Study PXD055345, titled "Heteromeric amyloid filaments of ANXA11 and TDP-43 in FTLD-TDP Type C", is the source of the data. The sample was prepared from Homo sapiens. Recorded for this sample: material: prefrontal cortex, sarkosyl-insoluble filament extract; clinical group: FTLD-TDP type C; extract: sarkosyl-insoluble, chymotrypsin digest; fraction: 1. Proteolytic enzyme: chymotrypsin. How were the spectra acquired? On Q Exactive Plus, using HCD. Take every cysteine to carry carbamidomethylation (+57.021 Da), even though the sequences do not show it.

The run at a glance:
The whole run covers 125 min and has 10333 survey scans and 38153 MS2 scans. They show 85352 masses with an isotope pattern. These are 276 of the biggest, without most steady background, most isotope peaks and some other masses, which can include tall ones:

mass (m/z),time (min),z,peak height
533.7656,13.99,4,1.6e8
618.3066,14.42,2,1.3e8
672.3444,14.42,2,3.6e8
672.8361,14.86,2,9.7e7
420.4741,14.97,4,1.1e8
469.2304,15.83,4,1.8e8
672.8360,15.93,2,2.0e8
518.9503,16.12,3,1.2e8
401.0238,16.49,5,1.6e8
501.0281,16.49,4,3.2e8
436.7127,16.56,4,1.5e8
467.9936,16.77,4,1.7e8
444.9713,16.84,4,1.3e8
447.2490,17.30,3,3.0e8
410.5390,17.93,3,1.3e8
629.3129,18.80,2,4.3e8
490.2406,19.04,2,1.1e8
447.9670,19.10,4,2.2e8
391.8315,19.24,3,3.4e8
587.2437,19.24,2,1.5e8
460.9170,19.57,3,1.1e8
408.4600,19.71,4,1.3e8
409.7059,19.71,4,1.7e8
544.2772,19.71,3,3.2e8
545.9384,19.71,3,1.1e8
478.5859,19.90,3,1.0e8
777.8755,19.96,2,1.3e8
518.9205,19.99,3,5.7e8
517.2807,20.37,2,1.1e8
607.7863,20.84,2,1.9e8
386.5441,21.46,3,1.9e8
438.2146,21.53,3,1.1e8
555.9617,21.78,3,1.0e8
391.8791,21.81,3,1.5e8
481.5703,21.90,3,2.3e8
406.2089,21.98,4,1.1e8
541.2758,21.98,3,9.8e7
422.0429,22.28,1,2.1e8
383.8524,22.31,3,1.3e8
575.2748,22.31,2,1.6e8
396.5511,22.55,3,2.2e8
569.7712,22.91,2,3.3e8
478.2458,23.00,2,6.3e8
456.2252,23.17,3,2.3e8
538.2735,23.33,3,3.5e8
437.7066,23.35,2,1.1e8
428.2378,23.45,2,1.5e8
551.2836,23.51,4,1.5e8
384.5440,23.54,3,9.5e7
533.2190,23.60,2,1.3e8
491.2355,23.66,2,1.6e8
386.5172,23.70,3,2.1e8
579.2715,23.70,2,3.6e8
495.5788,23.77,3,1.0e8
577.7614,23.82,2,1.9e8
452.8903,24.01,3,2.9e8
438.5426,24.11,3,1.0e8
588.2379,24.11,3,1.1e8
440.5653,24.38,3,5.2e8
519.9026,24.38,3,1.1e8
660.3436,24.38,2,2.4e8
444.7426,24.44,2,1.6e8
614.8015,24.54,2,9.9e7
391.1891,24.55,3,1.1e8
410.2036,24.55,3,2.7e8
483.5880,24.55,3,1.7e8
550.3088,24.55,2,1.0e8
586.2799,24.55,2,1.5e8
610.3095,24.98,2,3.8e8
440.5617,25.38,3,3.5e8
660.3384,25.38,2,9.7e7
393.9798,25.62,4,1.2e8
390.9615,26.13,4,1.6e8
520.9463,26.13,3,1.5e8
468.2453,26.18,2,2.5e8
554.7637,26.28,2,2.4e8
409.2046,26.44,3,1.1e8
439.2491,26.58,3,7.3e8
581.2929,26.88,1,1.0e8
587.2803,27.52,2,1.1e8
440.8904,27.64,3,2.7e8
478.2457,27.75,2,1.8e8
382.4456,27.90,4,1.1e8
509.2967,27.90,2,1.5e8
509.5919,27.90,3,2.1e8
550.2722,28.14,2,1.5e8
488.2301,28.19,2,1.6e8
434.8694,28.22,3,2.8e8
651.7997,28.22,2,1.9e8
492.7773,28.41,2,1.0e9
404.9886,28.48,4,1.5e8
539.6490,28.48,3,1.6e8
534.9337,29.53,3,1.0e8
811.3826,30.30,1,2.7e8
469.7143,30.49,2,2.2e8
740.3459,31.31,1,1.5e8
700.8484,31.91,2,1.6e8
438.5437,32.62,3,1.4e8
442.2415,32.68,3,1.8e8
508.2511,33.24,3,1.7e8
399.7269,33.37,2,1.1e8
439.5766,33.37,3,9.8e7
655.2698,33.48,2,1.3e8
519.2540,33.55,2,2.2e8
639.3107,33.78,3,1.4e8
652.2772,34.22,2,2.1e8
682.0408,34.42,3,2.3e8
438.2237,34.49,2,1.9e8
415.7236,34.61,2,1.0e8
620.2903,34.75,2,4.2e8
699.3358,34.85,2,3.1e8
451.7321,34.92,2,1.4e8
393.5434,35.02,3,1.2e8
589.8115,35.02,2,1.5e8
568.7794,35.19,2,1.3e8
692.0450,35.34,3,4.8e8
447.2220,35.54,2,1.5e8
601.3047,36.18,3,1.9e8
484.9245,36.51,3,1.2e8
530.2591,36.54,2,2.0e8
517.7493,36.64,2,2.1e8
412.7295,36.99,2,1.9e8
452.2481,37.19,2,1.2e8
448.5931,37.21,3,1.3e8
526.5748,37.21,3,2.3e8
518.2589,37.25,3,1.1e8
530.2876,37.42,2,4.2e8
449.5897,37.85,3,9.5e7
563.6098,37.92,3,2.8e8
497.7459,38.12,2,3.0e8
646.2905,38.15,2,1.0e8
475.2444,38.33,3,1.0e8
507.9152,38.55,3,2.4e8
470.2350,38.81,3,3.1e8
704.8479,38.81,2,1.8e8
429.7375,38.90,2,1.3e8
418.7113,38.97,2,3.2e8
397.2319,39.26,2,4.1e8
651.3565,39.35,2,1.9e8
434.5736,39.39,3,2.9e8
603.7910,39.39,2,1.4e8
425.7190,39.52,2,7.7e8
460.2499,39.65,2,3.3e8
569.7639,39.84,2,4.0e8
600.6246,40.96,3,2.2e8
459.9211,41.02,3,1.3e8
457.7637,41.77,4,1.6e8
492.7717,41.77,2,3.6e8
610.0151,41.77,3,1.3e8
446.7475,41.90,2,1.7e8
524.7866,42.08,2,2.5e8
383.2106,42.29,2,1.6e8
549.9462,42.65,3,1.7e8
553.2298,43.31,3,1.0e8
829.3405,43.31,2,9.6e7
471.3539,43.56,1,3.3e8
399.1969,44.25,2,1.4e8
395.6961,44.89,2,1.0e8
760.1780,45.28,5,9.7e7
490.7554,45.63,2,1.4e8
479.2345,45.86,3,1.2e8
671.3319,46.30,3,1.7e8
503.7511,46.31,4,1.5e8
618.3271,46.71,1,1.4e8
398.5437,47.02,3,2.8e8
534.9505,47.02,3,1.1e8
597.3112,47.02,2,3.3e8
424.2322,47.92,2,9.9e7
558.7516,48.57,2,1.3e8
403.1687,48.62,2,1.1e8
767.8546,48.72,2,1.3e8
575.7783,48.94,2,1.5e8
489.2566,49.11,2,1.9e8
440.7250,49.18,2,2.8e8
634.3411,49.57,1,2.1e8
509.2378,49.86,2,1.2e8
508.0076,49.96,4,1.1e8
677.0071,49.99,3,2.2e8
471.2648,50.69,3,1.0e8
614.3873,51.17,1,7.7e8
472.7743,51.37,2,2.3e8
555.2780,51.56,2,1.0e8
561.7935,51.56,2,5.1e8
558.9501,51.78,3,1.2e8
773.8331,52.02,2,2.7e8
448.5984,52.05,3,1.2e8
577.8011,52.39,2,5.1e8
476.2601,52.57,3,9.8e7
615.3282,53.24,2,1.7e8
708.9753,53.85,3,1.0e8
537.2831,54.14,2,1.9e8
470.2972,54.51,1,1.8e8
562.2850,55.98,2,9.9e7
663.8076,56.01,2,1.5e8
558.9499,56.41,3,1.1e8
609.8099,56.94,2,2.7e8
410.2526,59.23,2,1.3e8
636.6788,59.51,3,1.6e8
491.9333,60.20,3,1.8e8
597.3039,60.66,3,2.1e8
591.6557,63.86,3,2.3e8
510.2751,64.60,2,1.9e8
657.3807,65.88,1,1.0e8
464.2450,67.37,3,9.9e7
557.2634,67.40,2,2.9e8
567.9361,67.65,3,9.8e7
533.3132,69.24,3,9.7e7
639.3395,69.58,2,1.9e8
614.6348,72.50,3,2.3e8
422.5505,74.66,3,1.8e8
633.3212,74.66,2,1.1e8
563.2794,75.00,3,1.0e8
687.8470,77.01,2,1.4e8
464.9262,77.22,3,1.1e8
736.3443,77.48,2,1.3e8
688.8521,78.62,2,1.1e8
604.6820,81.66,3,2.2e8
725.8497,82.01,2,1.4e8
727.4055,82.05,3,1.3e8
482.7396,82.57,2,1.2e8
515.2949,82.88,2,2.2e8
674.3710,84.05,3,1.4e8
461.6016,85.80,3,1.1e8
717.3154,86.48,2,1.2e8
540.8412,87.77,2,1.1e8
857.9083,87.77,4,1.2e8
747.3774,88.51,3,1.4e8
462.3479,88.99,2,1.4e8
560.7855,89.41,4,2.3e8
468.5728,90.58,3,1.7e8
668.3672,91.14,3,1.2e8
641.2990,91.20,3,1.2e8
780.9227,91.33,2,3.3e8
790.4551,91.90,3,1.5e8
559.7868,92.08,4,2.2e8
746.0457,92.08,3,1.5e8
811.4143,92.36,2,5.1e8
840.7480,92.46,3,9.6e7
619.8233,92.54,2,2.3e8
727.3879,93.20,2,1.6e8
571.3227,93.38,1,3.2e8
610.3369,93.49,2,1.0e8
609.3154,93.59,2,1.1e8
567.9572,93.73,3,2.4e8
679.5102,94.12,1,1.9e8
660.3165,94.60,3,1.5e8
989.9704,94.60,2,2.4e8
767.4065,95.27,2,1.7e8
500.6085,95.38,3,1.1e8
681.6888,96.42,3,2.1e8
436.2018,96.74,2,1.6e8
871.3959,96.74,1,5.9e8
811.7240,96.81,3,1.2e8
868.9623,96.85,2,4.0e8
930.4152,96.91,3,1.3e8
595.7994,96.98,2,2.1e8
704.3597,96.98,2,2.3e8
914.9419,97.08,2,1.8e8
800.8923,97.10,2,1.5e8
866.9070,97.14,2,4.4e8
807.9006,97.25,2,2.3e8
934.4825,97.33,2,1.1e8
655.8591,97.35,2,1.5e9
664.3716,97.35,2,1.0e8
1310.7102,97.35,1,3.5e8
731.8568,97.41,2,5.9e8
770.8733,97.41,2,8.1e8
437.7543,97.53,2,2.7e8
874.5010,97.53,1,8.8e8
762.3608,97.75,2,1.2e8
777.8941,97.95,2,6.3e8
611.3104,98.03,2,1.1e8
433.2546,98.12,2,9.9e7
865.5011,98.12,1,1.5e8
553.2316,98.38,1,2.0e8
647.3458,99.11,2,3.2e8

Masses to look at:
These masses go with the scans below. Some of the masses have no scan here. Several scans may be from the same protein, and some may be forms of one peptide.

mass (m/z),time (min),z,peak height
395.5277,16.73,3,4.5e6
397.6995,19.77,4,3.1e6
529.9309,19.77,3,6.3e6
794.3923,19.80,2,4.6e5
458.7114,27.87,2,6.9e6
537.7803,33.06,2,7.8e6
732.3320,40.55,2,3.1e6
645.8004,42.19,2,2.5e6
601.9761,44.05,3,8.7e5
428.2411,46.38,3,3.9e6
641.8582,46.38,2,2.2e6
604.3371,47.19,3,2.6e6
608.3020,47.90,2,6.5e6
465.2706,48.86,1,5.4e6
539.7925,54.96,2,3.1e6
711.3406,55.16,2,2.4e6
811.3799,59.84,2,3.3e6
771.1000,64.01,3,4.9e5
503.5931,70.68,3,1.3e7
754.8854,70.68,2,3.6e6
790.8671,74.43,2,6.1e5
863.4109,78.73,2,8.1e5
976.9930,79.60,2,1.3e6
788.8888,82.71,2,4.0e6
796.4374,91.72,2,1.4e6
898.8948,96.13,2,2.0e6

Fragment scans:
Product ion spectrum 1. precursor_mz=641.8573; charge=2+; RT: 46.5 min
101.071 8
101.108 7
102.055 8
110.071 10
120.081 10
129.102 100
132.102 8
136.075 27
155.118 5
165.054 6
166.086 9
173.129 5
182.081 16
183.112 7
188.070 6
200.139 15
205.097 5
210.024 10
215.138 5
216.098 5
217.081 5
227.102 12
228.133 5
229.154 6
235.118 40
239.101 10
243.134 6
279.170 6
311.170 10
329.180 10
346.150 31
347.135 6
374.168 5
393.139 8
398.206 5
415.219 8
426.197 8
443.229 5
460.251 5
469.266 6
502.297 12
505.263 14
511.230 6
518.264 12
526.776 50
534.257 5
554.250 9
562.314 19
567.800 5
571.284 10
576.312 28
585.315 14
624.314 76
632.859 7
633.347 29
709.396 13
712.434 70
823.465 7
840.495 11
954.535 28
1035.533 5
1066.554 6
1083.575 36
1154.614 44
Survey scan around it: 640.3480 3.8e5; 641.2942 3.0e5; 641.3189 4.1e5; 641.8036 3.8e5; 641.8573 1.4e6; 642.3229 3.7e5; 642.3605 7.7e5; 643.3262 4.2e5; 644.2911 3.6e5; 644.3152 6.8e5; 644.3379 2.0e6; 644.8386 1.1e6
Best match: KAENQPIRDVL, probability 99%
Marked peaks:
- y1, 132.102
- y4, 502.297
- y6, 712.434
- y7, 840.495
- y8, 954.535
- y9, 1083.575
- y10, 1154.614
- b2, 200.139
- b3, 329.180
- b5, 571.284
- b8^2, 469.266
- b9^2, 526.776
- b10^2, 576.312
- y7-NH3, 823.465
- y9-NH3, 1066.554
- b2-NH3, 183.112
- b3-H2O, 311.170
- b4-NH3, 426.197
- b5-NH3, 554.250
- b9-NH3^2, 518.264
- b10-NH3^2, 567.800
- a1, 101.108
- parent-H2O^2, 632.859
- parent-NH3^2, 633.347
- immonium Q, 101.071
- immonium E, 102.055

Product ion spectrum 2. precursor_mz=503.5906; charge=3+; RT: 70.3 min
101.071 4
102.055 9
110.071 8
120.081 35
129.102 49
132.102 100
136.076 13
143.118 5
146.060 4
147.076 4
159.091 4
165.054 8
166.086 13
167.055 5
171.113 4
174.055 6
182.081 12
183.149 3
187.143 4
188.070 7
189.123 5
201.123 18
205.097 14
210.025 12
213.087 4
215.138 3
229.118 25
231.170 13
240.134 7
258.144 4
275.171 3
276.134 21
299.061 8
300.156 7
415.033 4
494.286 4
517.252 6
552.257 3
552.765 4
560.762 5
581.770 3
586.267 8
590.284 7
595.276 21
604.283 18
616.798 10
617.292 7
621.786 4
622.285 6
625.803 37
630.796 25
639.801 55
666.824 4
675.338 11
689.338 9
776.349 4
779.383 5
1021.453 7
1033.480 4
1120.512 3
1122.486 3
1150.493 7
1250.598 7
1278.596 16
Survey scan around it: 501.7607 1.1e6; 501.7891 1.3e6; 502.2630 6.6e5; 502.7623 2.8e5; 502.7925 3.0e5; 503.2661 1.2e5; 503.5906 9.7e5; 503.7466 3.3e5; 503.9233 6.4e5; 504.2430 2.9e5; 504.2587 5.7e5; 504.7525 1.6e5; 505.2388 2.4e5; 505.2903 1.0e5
Best match: KEEFDRLDSSAVL, probability 99%
Marked peaks:
- y1, 132.102
- y2, 231.170
- b2, 258.144
- b8^2, 517.252
- b9^2, 560.762
- b10^2, 604.283
- b11, 1278.596
- b11^2, 639.801
- b12^2, 689.338
- b2-H2O, 240.134
- b9-NH3^2, 552.257
- b10-H2O^2, 595.276
- b11-H2O^2, 630.796
- a11, 1250.598
- internal AV-CO, 143.118
- internal AV, 171.113
- internal LD-CO, 201.123
- internal LD, 229.118
- immonium E, 102.055
- immonium F, 120.081

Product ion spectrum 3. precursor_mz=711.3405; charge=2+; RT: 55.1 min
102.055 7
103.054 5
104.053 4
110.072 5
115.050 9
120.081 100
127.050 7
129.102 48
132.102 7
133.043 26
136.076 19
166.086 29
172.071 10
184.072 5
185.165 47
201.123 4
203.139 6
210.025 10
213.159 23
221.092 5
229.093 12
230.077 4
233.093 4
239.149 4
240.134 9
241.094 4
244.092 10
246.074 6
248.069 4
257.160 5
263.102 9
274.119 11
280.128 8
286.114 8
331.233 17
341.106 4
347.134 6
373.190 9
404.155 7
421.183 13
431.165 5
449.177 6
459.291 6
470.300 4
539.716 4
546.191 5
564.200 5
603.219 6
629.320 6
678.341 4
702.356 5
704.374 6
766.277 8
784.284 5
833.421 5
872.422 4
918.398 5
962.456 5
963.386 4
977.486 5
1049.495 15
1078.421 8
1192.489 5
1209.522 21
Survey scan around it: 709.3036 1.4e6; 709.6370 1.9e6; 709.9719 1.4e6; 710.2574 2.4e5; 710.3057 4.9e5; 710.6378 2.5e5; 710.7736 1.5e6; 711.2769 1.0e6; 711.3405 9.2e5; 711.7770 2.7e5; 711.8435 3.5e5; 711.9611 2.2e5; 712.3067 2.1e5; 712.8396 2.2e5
Best match: VLCSEENMQKAL, probability 99%
Marked peaks:
- y1, 132.102
- y2, 203.139
- y3, 331.233
- y4, 459.291
- y6, 704.374
- y7, 833.421
- y8, 962.456
- y9, 1049.495
- y10, 1209.522
- b2, 213.159
- b3, 373.190
- b8, 963.386
- y10-NH3, 1192.489
- a2, 185.165
- immonium E, 102.055
- immonium M, 104.053
- immonium C(cam), 133.043

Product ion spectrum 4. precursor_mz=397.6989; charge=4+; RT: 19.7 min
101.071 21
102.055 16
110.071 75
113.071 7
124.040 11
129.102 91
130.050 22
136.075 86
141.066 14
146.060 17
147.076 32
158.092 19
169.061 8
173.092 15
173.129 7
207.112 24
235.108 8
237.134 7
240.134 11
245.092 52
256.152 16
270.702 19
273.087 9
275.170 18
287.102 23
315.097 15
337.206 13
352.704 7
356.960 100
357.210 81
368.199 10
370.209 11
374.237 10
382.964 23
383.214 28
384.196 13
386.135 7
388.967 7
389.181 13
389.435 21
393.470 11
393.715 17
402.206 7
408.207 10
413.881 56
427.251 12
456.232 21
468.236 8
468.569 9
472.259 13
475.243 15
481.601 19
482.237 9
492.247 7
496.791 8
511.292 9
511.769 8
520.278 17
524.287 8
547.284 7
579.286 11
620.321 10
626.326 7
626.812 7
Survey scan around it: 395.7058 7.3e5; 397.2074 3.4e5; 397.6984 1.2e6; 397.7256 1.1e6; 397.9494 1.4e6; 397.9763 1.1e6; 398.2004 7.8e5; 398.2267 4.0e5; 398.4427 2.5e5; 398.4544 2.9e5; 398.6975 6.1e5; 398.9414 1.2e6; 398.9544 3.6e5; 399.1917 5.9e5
Best match: NAYAEKGDIDHVKQ, probability 99%
Marked peaks:
- y1, 147.076
- y2, 275.170
- y3, 374.237
- y4, 511.292
- y4^2, 256.152
- y5, 626.326
- y6^2, 370.209
- y8^2, 456.232
- y9^2, 520.278
- y11^2, 620.321
- y11^3, 413.881
- y12^3, 468.236
- y1-NH3, 130.050
- y3-NH3, 357.210
- y9-NH3^2, 511.769
- b2-NH3, 169.061
- a2, 158.092
- internal YAEK, 492.247
- immonium Q, 101.071
- immonium E, 102.055
- immonium H, 110.071
- immonium Y, 136.075
- y12^3+i, 468.569

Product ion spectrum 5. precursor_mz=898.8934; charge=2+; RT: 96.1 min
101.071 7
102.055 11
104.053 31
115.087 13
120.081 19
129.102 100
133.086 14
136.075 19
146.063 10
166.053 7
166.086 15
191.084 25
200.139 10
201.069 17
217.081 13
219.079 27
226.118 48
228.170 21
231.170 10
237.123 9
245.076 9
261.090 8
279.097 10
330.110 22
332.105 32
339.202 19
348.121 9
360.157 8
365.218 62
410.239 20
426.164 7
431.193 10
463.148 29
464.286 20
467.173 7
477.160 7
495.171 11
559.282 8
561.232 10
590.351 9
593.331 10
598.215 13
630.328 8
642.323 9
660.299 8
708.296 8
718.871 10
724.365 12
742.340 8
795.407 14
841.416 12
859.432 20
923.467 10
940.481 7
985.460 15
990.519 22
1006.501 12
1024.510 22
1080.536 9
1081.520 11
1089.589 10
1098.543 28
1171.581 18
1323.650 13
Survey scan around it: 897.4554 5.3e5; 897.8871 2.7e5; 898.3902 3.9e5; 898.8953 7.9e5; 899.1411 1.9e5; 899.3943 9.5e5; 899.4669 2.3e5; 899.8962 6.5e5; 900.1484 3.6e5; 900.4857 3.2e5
Best match: MSEDYFTQAMEVKAF, probability 99%
Marked peaks:
- y1, 166.086
- y2, 237.123
- y3, 365.218
- y4, 464.286
- y5, 593.331
- y6, 724.365
- y7, 795.407
- y8, 923.467
- y9, 1024.510
- y10, 1171.581
- b2, 219.079
- b3, 348.121
- b4, 463.148
- y9-H2O, 1006.501
- b2-H2O, 201.069
- b3-H2O, 330.110
- a2, 191.084
- internal MEV, 360.157
- internal DYF, 426.164
- internal AMEV, 431.193
- internal SEDY, 495.171
- immonium Q, 101.071
- immonium E, 102.055
- immonium M, 104.053
- immonium F, 120.081
- immonium Y, 136.075
Further peaks fit a co-eluting peptide: SAIGQNADLDLPQIAVVGGQSAGKSSVL [z=3] - y2 231.170, y6 590.351, b7 642.323, b10 985.460, y11 990.519, y12 1089.589, b11 1098.543, b13 1323.650

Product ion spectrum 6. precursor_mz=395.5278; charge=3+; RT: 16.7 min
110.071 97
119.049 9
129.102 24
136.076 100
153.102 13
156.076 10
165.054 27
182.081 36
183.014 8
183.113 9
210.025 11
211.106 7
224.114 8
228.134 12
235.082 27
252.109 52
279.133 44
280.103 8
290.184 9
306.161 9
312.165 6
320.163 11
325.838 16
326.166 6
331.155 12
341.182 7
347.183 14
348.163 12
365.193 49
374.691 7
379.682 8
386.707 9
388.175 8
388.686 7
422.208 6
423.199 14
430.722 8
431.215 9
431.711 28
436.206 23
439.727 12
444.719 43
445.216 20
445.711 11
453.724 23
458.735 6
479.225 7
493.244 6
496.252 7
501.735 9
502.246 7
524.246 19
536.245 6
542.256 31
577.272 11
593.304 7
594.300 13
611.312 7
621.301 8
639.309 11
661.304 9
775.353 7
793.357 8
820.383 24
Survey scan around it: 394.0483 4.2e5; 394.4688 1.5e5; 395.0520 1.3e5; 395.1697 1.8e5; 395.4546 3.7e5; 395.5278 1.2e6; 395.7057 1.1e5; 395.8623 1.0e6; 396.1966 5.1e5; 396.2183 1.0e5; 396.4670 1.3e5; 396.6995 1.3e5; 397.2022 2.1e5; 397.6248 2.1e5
Best match: LNHPDKGGSPY, probability 99%
Marked peaks:
- y1, 182.081
- y2, 279.133
- y8, 820.383
- y9^2, 479.225
- y10^2, 536.245
- b2, 228.134
- b3, 365.193
- b5, 577.272
- b9^2, 453.724
- b10^2, 502.246
- b2-NH3, 211.106
- b3-H2O, 347.183
- b3-NH3, 348.163
- b4-NH3, 445.216
- b9-H2O^2, 444.719
- b10-H2O^2, 493.244
- internal NH-CO, 224.114
- internal NH, 252.109
- internal PDK, 341.182
- internal PDKGGS, 542.256
- immonium H, 110.071
- immonium Y, 136.076

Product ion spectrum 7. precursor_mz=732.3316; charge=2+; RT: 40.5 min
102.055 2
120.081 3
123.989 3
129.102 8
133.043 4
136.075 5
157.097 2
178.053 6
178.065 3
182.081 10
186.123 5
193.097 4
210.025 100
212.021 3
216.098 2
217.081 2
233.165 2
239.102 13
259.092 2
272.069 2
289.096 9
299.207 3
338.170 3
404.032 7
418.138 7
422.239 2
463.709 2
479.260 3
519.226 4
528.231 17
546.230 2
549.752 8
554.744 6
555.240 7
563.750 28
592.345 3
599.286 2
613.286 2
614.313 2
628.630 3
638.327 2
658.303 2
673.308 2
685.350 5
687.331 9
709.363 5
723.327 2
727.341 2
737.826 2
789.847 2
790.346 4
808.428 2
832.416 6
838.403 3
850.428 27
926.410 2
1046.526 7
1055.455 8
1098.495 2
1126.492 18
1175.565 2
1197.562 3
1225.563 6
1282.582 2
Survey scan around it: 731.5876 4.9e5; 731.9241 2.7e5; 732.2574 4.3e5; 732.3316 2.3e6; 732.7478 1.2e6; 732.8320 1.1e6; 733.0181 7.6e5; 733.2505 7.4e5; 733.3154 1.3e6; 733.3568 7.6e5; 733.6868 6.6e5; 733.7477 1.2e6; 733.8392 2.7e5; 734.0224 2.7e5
Best match: CQEPRGPTEAVGY, probability 99%
Marked peaks:
- y1, 182.081
- y2, 239.102
- y3, 338.170
- y10, 1046.526
- y11, 1175.565
- b2, 289.096
- b3, 418.138
- b8, 926.410
- b8^2, 463.709
- b9, 1055.455
- b9^2, 528.231
- b10, 1126.492
- b10^2, 563.750
- b11, 1225.563
- b11^2, 613.286
- b12, 1282.582
- b2-NH3, 272.069
- b9-H2O^2, 519.226
- b10-H2O^2, 554.744
- b10-NH3^2, 555.240
- a1, 133.043
- a10, 1098.495
- a11, 1197.562
- parent-H2O^2, 723.327
- internal PRGPTE, 638.327
- immonium E, 102.055
- immonium Y, 136.075

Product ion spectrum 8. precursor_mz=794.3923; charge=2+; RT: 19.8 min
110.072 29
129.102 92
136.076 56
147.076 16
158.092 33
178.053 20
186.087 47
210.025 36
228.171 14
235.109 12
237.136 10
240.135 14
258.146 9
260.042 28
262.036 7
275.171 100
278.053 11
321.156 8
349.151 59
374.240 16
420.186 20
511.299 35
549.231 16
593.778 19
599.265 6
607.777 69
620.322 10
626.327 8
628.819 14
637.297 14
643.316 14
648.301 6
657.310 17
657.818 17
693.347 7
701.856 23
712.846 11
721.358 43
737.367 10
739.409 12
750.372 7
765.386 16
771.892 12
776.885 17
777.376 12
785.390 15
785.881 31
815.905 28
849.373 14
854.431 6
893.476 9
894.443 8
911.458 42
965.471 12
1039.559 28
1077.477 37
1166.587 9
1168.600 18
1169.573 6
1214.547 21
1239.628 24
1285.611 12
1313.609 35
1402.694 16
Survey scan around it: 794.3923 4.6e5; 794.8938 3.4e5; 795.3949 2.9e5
Same neutral mass as scan 4, in a different charge state and at about the same time. The peaks in common include scan 4's y1, y2, y3, y4, y5 and y11^2.
Best match: NAYAEKGDIDHVKQ, probability 99%
Marked peaks:
- y1, 147.076
- y2, 275.171
- y3, 374.240
- y4, 511.299
- y5, 626.327
- y6, 739.409
- y7, 854.431
- y8, 911.458
- y9, 1039.559
- y10, 1168.600
- y11, 1239.628
- y11^2, 620.322
- y12, 1402.694
- y12^2, 701.856
- y13^2, 737.367
- b2, 186.087
- b3, 349.151
- b4, 420.186
- b5, 549.231
- b8, 849.373
- b10, 1077.477
- b11, 1214.547
- b11^2, 607.777
- b12, 1313.609
- b12^2, 657.310
- b13^2, 721.358
- y2-NH3, 258.146
- y8-NH3, 894.443
- y12-NH3^2, 693.347
- b11-NH3^2, 599.265
- b12-H2O^2, 648.301
- b13-NH3^2, 712.846
- a2, 158.092
- a3, 321.156
- a12, 1285.611
- parent-H2O^2, 785.390
- parent-NH3^2, 785.881
- internal VK, 228.171
- internal AY, 235.109
- internal HV, 237.136
- immonium H, 110.072
- immonium Y, 136.076

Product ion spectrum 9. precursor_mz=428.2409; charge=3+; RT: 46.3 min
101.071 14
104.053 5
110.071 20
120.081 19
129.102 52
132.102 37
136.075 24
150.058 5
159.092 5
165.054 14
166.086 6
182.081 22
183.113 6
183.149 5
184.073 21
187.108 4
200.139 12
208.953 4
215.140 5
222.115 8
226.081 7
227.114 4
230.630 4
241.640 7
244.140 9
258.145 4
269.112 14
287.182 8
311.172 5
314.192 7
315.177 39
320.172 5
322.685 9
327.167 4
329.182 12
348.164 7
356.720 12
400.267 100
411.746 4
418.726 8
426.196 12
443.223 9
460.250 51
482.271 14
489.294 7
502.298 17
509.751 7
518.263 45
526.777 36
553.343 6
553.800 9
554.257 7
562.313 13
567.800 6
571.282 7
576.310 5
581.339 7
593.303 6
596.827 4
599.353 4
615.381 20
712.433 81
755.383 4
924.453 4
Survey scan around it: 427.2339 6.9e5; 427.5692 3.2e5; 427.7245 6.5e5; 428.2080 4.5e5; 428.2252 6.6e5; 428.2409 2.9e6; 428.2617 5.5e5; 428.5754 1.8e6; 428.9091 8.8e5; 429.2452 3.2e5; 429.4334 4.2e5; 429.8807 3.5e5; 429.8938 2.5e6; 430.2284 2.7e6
Same neutral mass as scan 1, in a different charge state and at about the same time. Shared peaks include scan 1's b2, b3, b5, b9^2, b10^2, y1, y4 and y6.
Best match: KAENQPIRDVL, probability 99%
Marked peaks:
- y1, 132.102
- y4, 502.298
- y5, 615.381
- y6, 712.433
- y6^2, 356.720
- b2, 200.139
- b3, 329.182
- b4, 443.223
- b4^2, 222.115
- b5, 571.282
- b9^2, 526.777
- b10^2, 576.310
- y7-H2O^2, 411.746
- b2-NH3, 183.113
- b3-H2O, 311.172
- b4-NH3, 426.196
- b5-NH3, 554.257
- b9-NH3^2, 518.263
- b10-NH3^2, 567.800
- internal PIRD, 482.271
- internal PIRDV, 581.339
- immonium Q, 101.071

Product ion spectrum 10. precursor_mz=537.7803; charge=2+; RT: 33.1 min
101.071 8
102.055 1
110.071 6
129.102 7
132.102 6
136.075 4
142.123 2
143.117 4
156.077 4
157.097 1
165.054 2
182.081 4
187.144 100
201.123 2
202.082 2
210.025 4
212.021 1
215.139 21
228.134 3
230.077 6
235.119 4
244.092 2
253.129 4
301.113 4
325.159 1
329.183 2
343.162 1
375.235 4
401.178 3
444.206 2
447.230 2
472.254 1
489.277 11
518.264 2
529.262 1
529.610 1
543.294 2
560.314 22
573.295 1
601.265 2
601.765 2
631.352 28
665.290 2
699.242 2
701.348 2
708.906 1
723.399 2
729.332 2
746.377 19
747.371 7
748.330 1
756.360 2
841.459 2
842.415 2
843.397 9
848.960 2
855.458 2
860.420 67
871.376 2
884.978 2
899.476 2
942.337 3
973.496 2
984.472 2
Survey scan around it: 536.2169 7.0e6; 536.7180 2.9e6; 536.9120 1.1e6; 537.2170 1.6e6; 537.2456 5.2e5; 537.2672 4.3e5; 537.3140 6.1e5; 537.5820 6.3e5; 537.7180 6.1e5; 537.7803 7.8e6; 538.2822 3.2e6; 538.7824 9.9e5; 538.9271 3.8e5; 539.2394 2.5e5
Best match: TLNDAANSRL, probability 99%
Marked peaks:
- y1, 132.102
- y3, 375.235
- y4, 489.277
- y5, 560.314
- y6, 631.352
- y7, 746.377
- y8, 860.420
- y9, 973.496
- b2, 215.139
- b3, 329.183
- b4, 444.206
- y4-NH3, 472.254
- y8-H2O, 842.415
- y8-NH3, 843.397
- a2, 187.144
- parent-NH3^2, 529.262
- internal NS, 202.082
- internal LN, 228.134
- internal ND, 230.077
- internal NDA, 301.113
- internal LND, 343.162

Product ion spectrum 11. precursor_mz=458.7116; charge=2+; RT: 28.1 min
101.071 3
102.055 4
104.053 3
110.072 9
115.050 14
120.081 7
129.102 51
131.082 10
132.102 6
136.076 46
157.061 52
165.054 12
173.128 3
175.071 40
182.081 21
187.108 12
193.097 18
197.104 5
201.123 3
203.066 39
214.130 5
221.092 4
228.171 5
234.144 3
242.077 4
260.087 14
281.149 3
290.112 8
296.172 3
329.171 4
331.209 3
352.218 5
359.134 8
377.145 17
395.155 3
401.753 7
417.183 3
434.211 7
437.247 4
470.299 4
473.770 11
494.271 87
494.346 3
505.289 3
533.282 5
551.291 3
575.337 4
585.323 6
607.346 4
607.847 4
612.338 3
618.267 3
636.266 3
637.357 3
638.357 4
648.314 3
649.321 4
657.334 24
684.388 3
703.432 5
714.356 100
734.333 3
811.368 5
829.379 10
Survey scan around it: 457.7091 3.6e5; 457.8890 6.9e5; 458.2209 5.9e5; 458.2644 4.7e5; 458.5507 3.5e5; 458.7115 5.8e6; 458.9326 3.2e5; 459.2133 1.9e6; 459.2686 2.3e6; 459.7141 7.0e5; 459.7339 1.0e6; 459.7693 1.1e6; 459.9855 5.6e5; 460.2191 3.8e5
Best match: SDGYGRVY, probability 99%
Marked peaks:
- y1, 182.081
- y2, 281.149
- y3, 437.247
- y4, 494.271
- y5, 657.334
- y5^2, 329.171
- y6, 714.356
- y7, 829.379
- b2, 203.066
- b3, 260.087
- b6, 636.266
- y7-H2O, 811.368
- b3-H2O, 242.077
- b6-H2O, 618.267
- a2, 175.071
- internal GY-CO, 193.097
- internal GR, 214.130
- internal GY, 221.092
- internal GYGR, 434.211
- immonium Y, 136.076

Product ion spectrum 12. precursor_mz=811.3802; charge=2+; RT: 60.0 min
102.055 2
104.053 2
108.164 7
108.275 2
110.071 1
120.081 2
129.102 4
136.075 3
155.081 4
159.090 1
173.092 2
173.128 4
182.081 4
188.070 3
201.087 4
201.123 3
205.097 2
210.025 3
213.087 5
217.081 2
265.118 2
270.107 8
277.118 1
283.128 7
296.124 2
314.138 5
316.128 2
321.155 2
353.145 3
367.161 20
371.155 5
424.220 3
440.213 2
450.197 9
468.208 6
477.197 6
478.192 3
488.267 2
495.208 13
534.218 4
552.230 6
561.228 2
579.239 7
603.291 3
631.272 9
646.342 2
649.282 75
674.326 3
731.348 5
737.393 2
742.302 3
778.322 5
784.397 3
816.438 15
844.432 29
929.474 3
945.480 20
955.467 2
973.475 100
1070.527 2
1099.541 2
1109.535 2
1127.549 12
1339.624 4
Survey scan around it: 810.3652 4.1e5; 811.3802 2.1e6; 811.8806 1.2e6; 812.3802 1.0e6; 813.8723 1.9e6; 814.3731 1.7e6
Best match: TVMRDAGIEPGPDTY, probability 99%
Marked peaks:
- y1, 182.081
- y2, 283.128
- y4, 495.208
- y5, 552.230
- y6, 649.282
- y7, 778.322
- b2, 201.123
- b4, 488.267
- b5, 603.291
- b6, 674.326
- b7, 731.348
- b8, 844.432
- b9, 973.475
- b10, 1070.527
- b11, 1127.549
- b13, 1339.624
- y2-H2O, 265.118
- y4-H2O, 477.197
- y5-H2O, 534.218
- y6-H2O, 631.272
- b9-H2O, 955.467
- b11-H2O, 1109.535
- a2, 173.128
- a8, 816.438
- a9, 945.480
- internal PG, 155.081
- internal PD, 213.087
- internal DT, 217.081
- internal GPD, 270.107
- internal PGPD, 367.161
- internal GPDT, 371.155
- internal PGPDT, 468.208
- immonium E, 102.055
- immonium M, 104.053
- immonium Y, 136.075

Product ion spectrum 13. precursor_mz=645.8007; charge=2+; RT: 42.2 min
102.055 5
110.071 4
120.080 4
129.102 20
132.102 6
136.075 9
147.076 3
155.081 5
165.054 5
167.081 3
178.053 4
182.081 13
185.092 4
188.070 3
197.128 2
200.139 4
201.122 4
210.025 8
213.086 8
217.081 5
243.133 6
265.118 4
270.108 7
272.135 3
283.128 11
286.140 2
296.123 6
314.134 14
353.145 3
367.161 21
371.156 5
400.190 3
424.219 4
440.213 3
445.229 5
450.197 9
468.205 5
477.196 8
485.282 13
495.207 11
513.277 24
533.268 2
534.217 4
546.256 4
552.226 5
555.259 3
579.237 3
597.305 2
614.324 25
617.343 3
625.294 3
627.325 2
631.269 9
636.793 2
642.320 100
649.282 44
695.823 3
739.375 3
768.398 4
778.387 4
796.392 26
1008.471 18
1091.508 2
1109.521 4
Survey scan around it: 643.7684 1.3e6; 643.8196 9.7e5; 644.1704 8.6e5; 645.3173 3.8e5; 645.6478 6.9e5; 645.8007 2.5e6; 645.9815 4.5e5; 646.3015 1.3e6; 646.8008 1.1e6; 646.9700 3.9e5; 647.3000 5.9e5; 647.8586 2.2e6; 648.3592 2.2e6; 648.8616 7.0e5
Relative to scan 12, this peptide measures about 331.16 Da lighter. Shared peaks include scan 12's y1, y2, y4, y5 and y6. Moved by the same mass: scan 12's b5 to 272.135 (b2 here), b7 to 400.190 (b4 here), b8 to 513.277 (b5 here), b9 to 642.320 (b6 here), b10 to 739.375 (b7 here).
Best match: RDAGIEPGPDTY, probability 99%
Marked peaks:
- y1, 182.081
- y2, 283.128
- y4, 495.207
- y5, 552.226
- y6, 649.282
- b2, 272.135
- b4, 400.190
- b5, 513.277
- b6, 642.320
- b7, 739.375
- b8, 796.392
- b10, 1008.471
- b11, 1109.521
- b11^2, 555.259
- y2-H2O, 265.118
- y4-H2O, 477.196
- y5-H2O, 534.217
- y6-H2O, 631.269
- b6-NH3, 625.294
- b8-H2O, 778.387
- b11-H2O, 1091.508
- b11-H2O^2, 546.256
- a5, 485.282
- a6, 614.324
- a8, 768.398
- parent-H2O^2, 636.793
- internal PG, 155.081
- internal PD-CO, 185.092
- internal PD, 213.086
- internal DT, 217.081
- internal IE, 243.133
- internal GPD, 270.108
- internal PDT-H2O, 296.123
- internal PDT, 314.134
- internal PGPD, 367.161
- internal GPDT, 371.156
- internal PGPDT, 468.205
- immonium E, 102.055
- immonium Y, 136.075

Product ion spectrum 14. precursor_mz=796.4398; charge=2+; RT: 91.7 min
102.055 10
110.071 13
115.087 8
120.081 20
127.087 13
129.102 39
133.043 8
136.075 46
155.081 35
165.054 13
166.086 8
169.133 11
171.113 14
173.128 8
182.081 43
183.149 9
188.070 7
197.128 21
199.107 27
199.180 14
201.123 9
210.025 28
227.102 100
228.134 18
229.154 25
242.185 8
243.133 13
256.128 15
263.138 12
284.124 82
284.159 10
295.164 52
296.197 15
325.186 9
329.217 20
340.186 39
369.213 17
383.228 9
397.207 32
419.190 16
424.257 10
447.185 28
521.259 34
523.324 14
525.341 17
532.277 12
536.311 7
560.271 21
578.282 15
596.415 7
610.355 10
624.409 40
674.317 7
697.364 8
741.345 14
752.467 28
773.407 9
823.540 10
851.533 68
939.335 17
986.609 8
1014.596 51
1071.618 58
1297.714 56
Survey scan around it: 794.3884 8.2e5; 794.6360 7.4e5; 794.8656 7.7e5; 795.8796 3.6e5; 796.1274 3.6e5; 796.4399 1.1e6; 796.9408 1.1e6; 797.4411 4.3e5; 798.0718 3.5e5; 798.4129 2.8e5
Best match: KLSPVVGAVYGPELY, probability 99%
Marked peaks:
- y1, 182.081
- y2, 295.164
- y4, 521.259
- y5, 578.282
- y6, 741.345
- b2, 242.185
- b3, 329.217
- b5, 525.341
- b6, 624.409
- b8, 752.467
- b9, 851.533
- b10, 1014.596
- b11, 1071.618
- b11^2, 536.311
- b13, 1297.714
- y5-H2O, 560.271
- a6, 596.415
- a9, 823.540
- internal VGA, 228.134
- internal GPE, 284.124
- internal SPV, 284.159
- internal PVV, 296.197
- internal PEL, 340.186
- internal SPVV, 383.228
- internal GPEL, 397.207
- internal PVVGA, 424.257
- internal YGPE, 447.185
- internal PVVGAV, 523.324
- immonium E, 102.055
- immonium Y, 136.075

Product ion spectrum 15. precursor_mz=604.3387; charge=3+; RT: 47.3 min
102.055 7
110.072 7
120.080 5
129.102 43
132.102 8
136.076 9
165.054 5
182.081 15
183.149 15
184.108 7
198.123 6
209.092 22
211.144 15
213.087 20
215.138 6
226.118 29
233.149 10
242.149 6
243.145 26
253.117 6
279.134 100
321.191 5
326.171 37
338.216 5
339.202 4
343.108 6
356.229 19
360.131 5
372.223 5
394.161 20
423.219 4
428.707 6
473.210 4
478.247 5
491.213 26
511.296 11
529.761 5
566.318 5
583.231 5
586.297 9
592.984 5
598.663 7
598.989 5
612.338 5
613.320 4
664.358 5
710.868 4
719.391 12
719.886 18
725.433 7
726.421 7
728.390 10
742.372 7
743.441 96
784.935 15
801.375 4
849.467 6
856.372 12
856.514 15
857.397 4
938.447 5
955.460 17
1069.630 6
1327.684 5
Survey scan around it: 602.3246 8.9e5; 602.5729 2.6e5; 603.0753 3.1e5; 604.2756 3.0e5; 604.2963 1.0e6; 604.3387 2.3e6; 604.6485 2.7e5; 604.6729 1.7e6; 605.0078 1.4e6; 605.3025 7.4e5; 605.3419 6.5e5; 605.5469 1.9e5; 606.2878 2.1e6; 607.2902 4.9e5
Best match: NKIQEENVIPREKTL, probability 99%
Marked peaks:
- y1, 132.102
- y2, 233.149
- y6, 743.441
- y6^2, 372.223
- y7, 856.514
- y9, 1069.630
- y11^2, 664.358
- y12^2, 728.390
- y13^2, 784.935
- b2, 243.145
- b3, 356.229
- b5, 613.320
- b6, 742.372
- b7^2, 428.707
- b8^2, 478.247
- y2-H2O, 215.138
- y6-H2O, 725.433
- y6-NH3, 726.421
- y12-H2O^2, 719.391
- y12-NH3^2, 719.886
- b2-NH3, 226.118
- b3-H2O, 338.216
- b3-NH3, 339.202
- b8-NH3, 938.447
- parent-NH3^3, 598.663
- internal IP-CO, 183.149
- internal IP, 211.144
- internal IQ, 242.149
- internal PREK, 511.296
- immonium E, 102.055

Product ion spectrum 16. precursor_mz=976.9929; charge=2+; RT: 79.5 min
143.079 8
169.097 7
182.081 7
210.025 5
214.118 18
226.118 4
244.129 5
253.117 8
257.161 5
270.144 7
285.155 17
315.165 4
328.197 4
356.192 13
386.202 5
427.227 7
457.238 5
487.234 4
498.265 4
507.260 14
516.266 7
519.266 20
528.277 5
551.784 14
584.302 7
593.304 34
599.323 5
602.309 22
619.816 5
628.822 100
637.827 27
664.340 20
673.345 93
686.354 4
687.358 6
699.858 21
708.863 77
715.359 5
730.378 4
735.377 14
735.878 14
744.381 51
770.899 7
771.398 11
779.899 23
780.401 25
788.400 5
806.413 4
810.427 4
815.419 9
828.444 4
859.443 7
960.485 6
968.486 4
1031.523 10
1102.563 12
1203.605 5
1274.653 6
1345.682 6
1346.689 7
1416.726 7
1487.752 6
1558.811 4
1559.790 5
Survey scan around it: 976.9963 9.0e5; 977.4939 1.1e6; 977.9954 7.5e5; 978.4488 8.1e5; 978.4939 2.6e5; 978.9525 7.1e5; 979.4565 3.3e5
Best match: RYAQPATATAATAAAAAAAAY, probability 99%
Marked peaks:
- y1, 182.081
- y2, 253.117
- b4, 519.266
- b6, 687.358
- b7, 788.400
- b8, 859.443
- b9, 960.485
- b10, 1031.523
- b10^2, 516.266
- b11, 1102.563
- b11^2, 551.784
- b12, 1203.605
- b12^2, 602.309
- b13, 1274.653
- b13^2, 637.827
- b14, 1345.682
- b14^2, 673.345
- b15, 1416.726
- b15^2, 708.863
- b16, 1487.752
- b16^2, 744.381
- b17^2, 779.899
- b18^2, 815.419
- b10-H2O^2, 507.260
- b12-H2O^2, 593.304
- b13-H2O^2, 628.822
- b14-H2O^2, 664.340
- b15-H2O^2, 699.858
- b16-H2O^2, 735.377
- b17-H2O^2, 770.899
- b18-H2O^2, 806.413
- parent-NH3^2, 968.486
- internal PA, 169.097
- internal AAA, 214.118
- internal QP, 226.118
- internal ATA, 244.129
- internal PAT, 270.144
- internal AAAA, 285.155
- internal ATAA, 315.165
- b16-H2O^2+i, 735.878
- b17-H2O^2+i, 771.398
- b17^2+i, 780.401
- b14+i, 1346.689

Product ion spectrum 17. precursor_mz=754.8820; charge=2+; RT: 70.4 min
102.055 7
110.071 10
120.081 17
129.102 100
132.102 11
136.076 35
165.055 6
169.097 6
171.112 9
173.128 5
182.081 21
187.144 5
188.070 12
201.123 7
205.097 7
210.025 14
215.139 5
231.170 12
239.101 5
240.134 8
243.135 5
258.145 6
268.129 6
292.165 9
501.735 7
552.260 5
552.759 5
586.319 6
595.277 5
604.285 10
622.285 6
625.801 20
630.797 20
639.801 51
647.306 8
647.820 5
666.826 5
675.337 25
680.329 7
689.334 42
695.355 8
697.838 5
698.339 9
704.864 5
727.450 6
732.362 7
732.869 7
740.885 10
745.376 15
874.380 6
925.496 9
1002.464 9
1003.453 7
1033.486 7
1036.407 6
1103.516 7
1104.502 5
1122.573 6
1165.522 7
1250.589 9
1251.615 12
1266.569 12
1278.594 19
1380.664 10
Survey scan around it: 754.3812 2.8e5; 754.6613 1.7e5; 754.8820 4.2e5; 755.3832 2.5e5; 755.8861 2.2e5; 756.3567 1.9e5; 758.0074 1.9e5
Same neutral mass as scan 2, at another charge and at about the same time. Shared peaks include that scan's b2, b10^2, b11, b11^2, b12^2, y1 and y2.
Best match: KEEFDRLDSSAVL, probability 99%
Marked peaks:
- y1, 132.102
- y2, 231.170
- y10, 1122.573
- y11, 1251.615
- y12, 1380.664
- b2, 258.145
- b8, 1033.486
- b10^2, 604.285
- b11, 1278.594
- b11^2, 639.801
- b12^2, 689.334
- b2-H2O, 240.134
- b10-H2O^2, 595.277
- b11-H2O^2, 630.797
- b12-H2O^2, 680.329
- immonium E, 102.055
- immonium F, 120.081

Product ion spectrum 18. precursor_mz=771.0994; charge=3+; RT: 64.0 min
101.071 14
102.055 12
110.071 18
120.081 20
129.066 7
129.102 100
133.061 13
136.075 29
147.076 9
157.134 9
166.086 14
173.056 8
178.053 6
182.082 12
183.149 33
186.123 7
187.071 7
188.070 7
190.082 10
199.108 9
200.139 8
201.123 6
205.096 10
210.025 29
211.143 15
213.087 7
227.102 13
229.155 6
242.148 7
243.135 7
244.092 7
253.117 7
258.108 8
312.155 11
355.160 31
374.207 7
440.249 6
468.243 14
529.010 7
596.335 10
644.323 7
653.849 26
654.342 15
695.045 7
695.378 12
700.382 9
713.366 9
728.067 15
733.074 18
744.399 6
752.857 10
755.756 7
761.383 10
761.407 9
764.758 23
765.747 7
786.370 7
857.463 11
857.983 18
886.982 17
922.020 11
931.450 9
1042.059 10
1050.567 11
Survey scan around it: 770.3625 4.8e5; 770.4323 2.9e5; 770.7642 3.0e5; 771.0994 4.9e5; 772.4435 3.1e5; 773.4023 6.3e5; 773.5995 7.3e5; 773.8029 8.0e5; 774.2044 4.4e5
Best match: no peptide assigned

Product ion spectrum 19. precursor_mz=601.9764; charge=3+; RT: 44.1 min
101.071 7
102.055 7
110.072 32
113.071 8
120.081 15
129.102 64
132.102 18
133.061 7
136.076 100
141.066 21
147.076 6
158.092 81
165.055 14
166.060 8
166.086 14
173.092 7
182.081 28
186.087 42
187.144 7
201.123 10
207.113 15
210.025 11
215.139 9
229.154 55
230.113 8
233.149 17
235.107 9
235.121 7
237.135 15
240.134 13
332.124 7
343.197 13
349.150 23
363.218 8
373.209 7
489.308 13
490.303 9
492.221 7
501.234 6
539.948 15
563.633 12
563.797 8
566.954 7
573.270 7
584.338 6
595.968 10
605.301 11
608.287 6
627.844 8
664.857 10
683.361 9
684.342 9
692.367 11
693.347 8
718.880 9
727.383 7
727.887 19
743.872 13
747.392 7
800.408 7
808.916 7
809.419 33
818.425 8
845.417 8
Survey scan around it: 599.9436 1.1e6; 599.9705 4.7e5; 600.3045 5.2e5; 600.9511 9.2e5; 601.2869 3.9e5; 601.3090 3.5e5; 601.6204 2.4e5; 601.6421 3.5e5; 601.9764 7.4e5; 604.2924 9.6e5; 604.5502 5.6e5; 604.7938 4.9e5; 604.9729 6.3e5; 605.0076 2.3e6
Best match: NAYAEKGDIDHVKQTL picked at isotope +2, probability 90%
Marked peaks:
- y1, 132.102
- y2, 233.149
- y4, 489.308
- y6^2, 363.218
- y13^2, 727.383
- y14^2, 808.916
- b2, 186.087
- b3, 349.150
- y2-H2O, 215.139
- y3-H2O, 343.197
- y14-NH3^2, 800.408
- b3-NH3, 332.124
- a2, 158.092
- internal AY-CO, 207.113
- internal QT, 230.113
- internal AY, 235.107
- internal HV, 237.135
- immonium Q, 101.071
- immonium E, 102.055
- immonium H, 110.072
- immonium Y, 136.076
- y13^2+i, 727.887
- y14^2+i, 809.419

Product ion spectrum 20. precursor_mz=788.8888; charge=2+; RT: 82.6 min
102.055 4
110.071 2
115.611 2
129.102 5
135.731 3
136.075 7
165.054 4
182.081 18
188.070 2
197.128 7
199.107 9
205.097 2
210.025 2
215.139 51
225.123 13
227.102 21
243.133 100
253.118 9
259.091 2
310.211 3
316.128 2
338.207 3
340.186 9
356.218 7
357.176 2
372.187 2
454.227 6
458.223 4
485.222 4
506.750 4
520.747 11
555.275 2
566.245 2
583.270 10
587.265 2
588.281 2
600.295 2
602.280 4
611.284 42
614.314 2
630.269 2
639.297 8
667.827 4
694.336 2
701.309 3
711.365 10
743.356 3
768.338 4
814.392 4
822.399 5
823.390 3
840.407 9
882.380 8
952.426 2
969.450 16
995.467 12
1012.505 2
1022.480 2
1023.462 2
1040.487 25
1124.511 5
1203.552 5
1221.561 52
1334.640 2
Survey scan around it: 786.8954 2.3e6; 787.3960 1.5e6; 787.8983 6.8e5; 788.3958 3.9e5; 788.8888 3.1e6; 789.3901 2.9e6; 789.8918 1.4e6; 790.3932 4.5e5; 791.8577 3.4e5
Best match: ELIPELNEKEEAY, probability 99%
Marked peaks:
- y1, 182.081
- y2, 253.118
- y5, 639.297
- y6, 768.338
- y7, 882.380
- y8, 995.467
- y9, 1124.511
- y10, 1221.561
- y10^2, 611.284
- y11, 1334.640
- y11^2, 667.827
- b2, 243.133
- b3, 356.218
- y10-H2O, 1203.552
- y10-H2O^2, 602.280
- b2-H2O, 225.123
- b3-H2O, 338.207
- a1, 102.055
- a2, 215.139
- internal PE-CO, 199.107
- internal PE, 227.102
- internal EE, 259.091
- internal IPE, 340.186
- internal ELN, 357.176
- internal NEK, 372.187
- internal PELN, 454.227
- internal KEEA, 458.223
- internal PELNE, 583.270
- internal PELNEK, 711.365
- immonium Y, 136.075

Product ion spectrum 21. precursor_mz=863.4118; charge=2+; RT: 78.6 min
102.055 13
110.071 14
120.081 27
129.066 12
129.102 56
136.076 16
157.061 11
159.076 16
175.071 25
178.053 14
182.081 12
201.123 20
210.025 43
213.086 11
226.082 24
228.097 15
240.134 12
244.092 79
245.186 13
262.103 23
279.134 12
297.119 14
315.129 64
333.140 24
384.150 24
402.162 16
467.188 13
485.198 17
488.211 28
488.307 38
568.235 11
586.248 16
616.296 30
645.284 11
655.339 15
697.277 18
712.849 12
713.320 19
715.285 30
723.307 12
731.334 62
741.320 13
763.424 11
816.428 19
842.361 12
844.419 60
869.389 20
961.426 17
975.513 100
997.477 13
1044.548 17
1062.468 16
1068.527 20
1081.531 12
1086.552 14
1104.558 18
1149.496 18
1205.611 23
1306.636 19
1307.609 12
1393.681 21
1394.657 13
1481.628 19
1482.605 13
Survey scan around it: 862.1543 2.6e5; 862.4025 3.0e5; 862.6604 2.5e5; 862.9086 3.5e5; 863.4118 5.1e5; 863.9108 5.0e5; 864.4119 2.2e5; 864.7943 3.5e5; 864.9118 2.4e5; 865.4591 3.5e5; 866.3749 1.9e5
Best match: SSSASTTEPDFQKDIL, probability 99%
Marked peaks:
- y2, 245.186
- y4, 488.307
- y8, 975.513
- y9, 1104.558
- y10, 1205.611
- y12, 1393.681
- b2, 175.071
- b3, 262.103
- b4, 333.140
- b14, 1481.628
- b14^2, 741.320
- y9-H2O, 1086.552
- b2-H2O, 157.061
- b3-H2O, 244.092
- b4-H2O, 315.129
- b5-H2O, 402.162
- internal PDFQ, 488.211
- internal PDFQKD, 731.334
- immonium E, 102.055
- immonium F, 120.081

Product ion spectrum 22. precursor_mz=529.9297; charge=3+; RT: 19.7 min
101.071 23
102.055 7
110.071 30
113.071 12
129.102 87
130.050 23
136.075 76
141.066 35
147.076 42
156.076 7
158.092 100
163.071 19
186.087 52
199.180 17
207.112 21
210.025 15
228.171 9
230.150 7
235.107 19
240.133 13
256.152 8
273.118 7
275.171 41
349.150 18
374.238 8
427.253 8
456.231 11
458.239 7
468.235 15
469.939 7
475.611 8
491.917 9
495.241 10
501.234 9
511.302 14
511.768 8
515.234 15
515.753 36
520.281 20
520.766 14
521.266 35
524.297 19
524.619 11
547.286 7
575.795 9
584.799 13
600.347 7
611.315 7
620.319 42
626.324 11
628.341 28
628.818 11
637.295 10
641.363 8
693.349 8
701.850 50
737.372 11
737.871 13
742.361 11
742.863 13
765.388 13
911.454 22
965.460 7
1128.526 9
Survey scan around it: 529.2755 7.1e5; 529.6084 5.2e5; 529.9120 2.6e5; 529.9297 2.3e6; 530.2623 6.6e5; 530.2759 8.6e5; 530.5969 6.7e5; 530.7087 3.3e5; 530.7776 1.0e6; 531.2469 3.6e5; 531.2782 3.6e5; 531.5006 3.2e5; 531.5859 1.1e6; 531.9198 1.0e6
The same neutral mass as scan 4, at another charge and at about the same time. Shared peaks include that scan's y3, y4, y4^2, y5, y8^2, y9^2, y11^2 and y12^3.
Best match: NAYAEKGDIDHVKQ, probability 99%
Marked peaks:
- y1, 147.076
- y2, 275.171
- y3, 374.238
- y4, 511.302
- y4^2, 256.152
- y5, 626.324
- y8, 911.454
- y8^2, 456.231
- y9^2, 520.281
- y10^2, 584.799
- y11^2, 620.319
- y12^2, 701.850
- y12^3, 468.235
- y13^2, 737.372
- y13^3, 491.917
- b2, 186.087
- b3, 349.150
- y1-NH3, 130.050
- y9-NH3^2, 511.768
- y10-H2O^2, 575.795
- y11-H2O^2, 611.315
- a2, 158.092
- internal AY-CO, 207.112
- internal VK, 228.171
- internal AY, 235.107
- immonium Q, 101.071
- immonium E, 102.055
- immonium H, 110.071
- immonium Y, 136.075
- y13^2+i, 737.871

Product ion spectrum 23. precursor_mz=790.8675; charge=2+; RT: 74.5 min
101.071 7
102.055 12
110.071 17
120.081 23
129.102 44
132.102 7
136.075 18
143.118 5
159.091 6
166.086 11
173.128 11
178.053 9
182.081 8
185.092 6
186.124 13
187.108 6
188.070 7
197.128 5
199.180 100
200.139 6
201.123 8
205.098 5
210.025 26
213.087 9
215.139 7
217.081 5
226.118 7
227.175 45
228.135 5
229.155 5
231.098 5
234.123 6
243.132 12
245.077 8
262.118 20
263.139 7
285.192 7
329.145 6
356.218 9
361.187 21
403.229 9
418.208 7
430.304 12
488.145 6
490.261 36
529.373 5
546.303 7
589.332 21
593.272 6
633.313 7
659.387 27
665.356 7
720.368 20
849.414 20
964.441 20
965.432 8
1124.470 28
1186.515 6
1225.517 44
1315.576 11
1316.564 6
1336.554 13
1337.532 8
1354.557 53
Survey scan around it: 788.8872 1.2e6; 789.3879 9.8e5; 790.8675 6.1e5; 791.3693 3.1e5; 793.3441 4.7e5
Best match: LIETCDEMVSRDL, probability 99%
Marked peaks:
- y1, 132.102
- y3, 403.229
- y4, 490.261
- y5, 589.332
- y6, 720.368
- y7, 849.414
- y8, 964.441
- y9, 1124.470
- y10, 1225.517
- y11, 1354.557
- b2, 227.175
- b3, 356.218
- y11-H2O, 1336.554
- y11-NH3, 1337.532
- a2, 199.180
- internal VS, 187.108
- internal ET-H2O, 213.087
- internal IE-CO, 215.139
- internal DE-CO, 217.081
- internal ET, 231.098
- internal IE, 243.132
- internal DE, 245.077
- immonium E, 102.055

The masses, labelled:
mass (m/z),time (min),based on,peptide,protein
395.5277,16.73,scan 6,LNHPDKGGSPY,DNAJC19 (or a close relative)
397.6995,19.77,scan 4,NAYAEKGDIDHVKQ,LRPPRC
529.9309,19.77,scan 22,NAYAEKGDIDHVKQ,LRPPRC
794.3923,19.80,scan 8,NAYAEKGDIDHVKQ,LRPPRC
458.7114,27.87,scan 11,SDGYGRVY,RBFOX2
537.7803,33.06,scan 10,TLNDAANSRL,LRPPRC
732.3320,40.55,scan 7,CQEPRGPTEAVGY,LRPPRC
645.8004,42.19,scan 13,RDAGIEPGPDTY,LRPPRC
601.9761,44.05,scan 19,NAYAEKGDIDHVKQTL picked at isotope +2,LRPPRC
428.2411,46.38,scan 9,KAENQPIRDVL,LRPPRC
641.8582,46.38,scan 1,KAENQPIRDVL,LRPPRC
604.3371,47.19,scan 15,NKIQEENVIPREKTL,LRPPRC
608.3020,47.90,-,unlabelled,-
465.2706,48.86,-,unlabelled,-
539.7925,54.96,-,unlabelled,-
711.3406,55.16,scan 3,VLCSEENMQKAL,LRPPRC
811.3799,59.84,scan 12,TVMRDAGIEPGPDTY,LRPPRC
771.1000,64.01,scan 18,unlabelled,-
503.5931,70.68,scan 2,KEEFDRLDSSAVL,LRPPRC
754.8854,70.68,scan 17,KEEFDRLDSSAVL,LRPPRC
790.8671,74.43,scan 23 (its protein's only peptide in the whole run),LIETCDEMVSRDL,SYNE1 (rests on one peptide)
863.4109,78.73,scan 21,SSSASTTEPDFQKDIL,LRPPRC
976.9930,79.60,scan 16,RYAQPATATAATAAAAAAAAY,RBFOX2
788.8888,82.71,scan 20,ELIPELNEKEEAY,LRPPRC
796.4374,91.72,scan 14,KLSPVVGAVYGPELY,RBFOX2
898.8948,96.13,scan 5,MSEDYFTQAMEVKAF,LRPPRC

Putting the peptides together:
- Scans 1, 2, 3, 4, 5, 7, 8, 9, 10, 12, 13, 15, 17, 19, 20, 21 and 22: 13 peptides of Leucine-rich PPR motif-containing protein, mitochondrial (LRPPRC, P42704). These scans cover residues 256-270, 275-290, 571-583, 672-682, 688-699, 734-746, 979-993, 1025-1040, 1078-1092, 1101-1110 and 1309-1321 of its 1394 residues.
- Scans 11, 14 and 16: 3 peptides of RNA binding protein fox-1 homolog 2 (RBFOX2, O43251). These scans cover residues 214-228 and 329-357 of its 390 residues.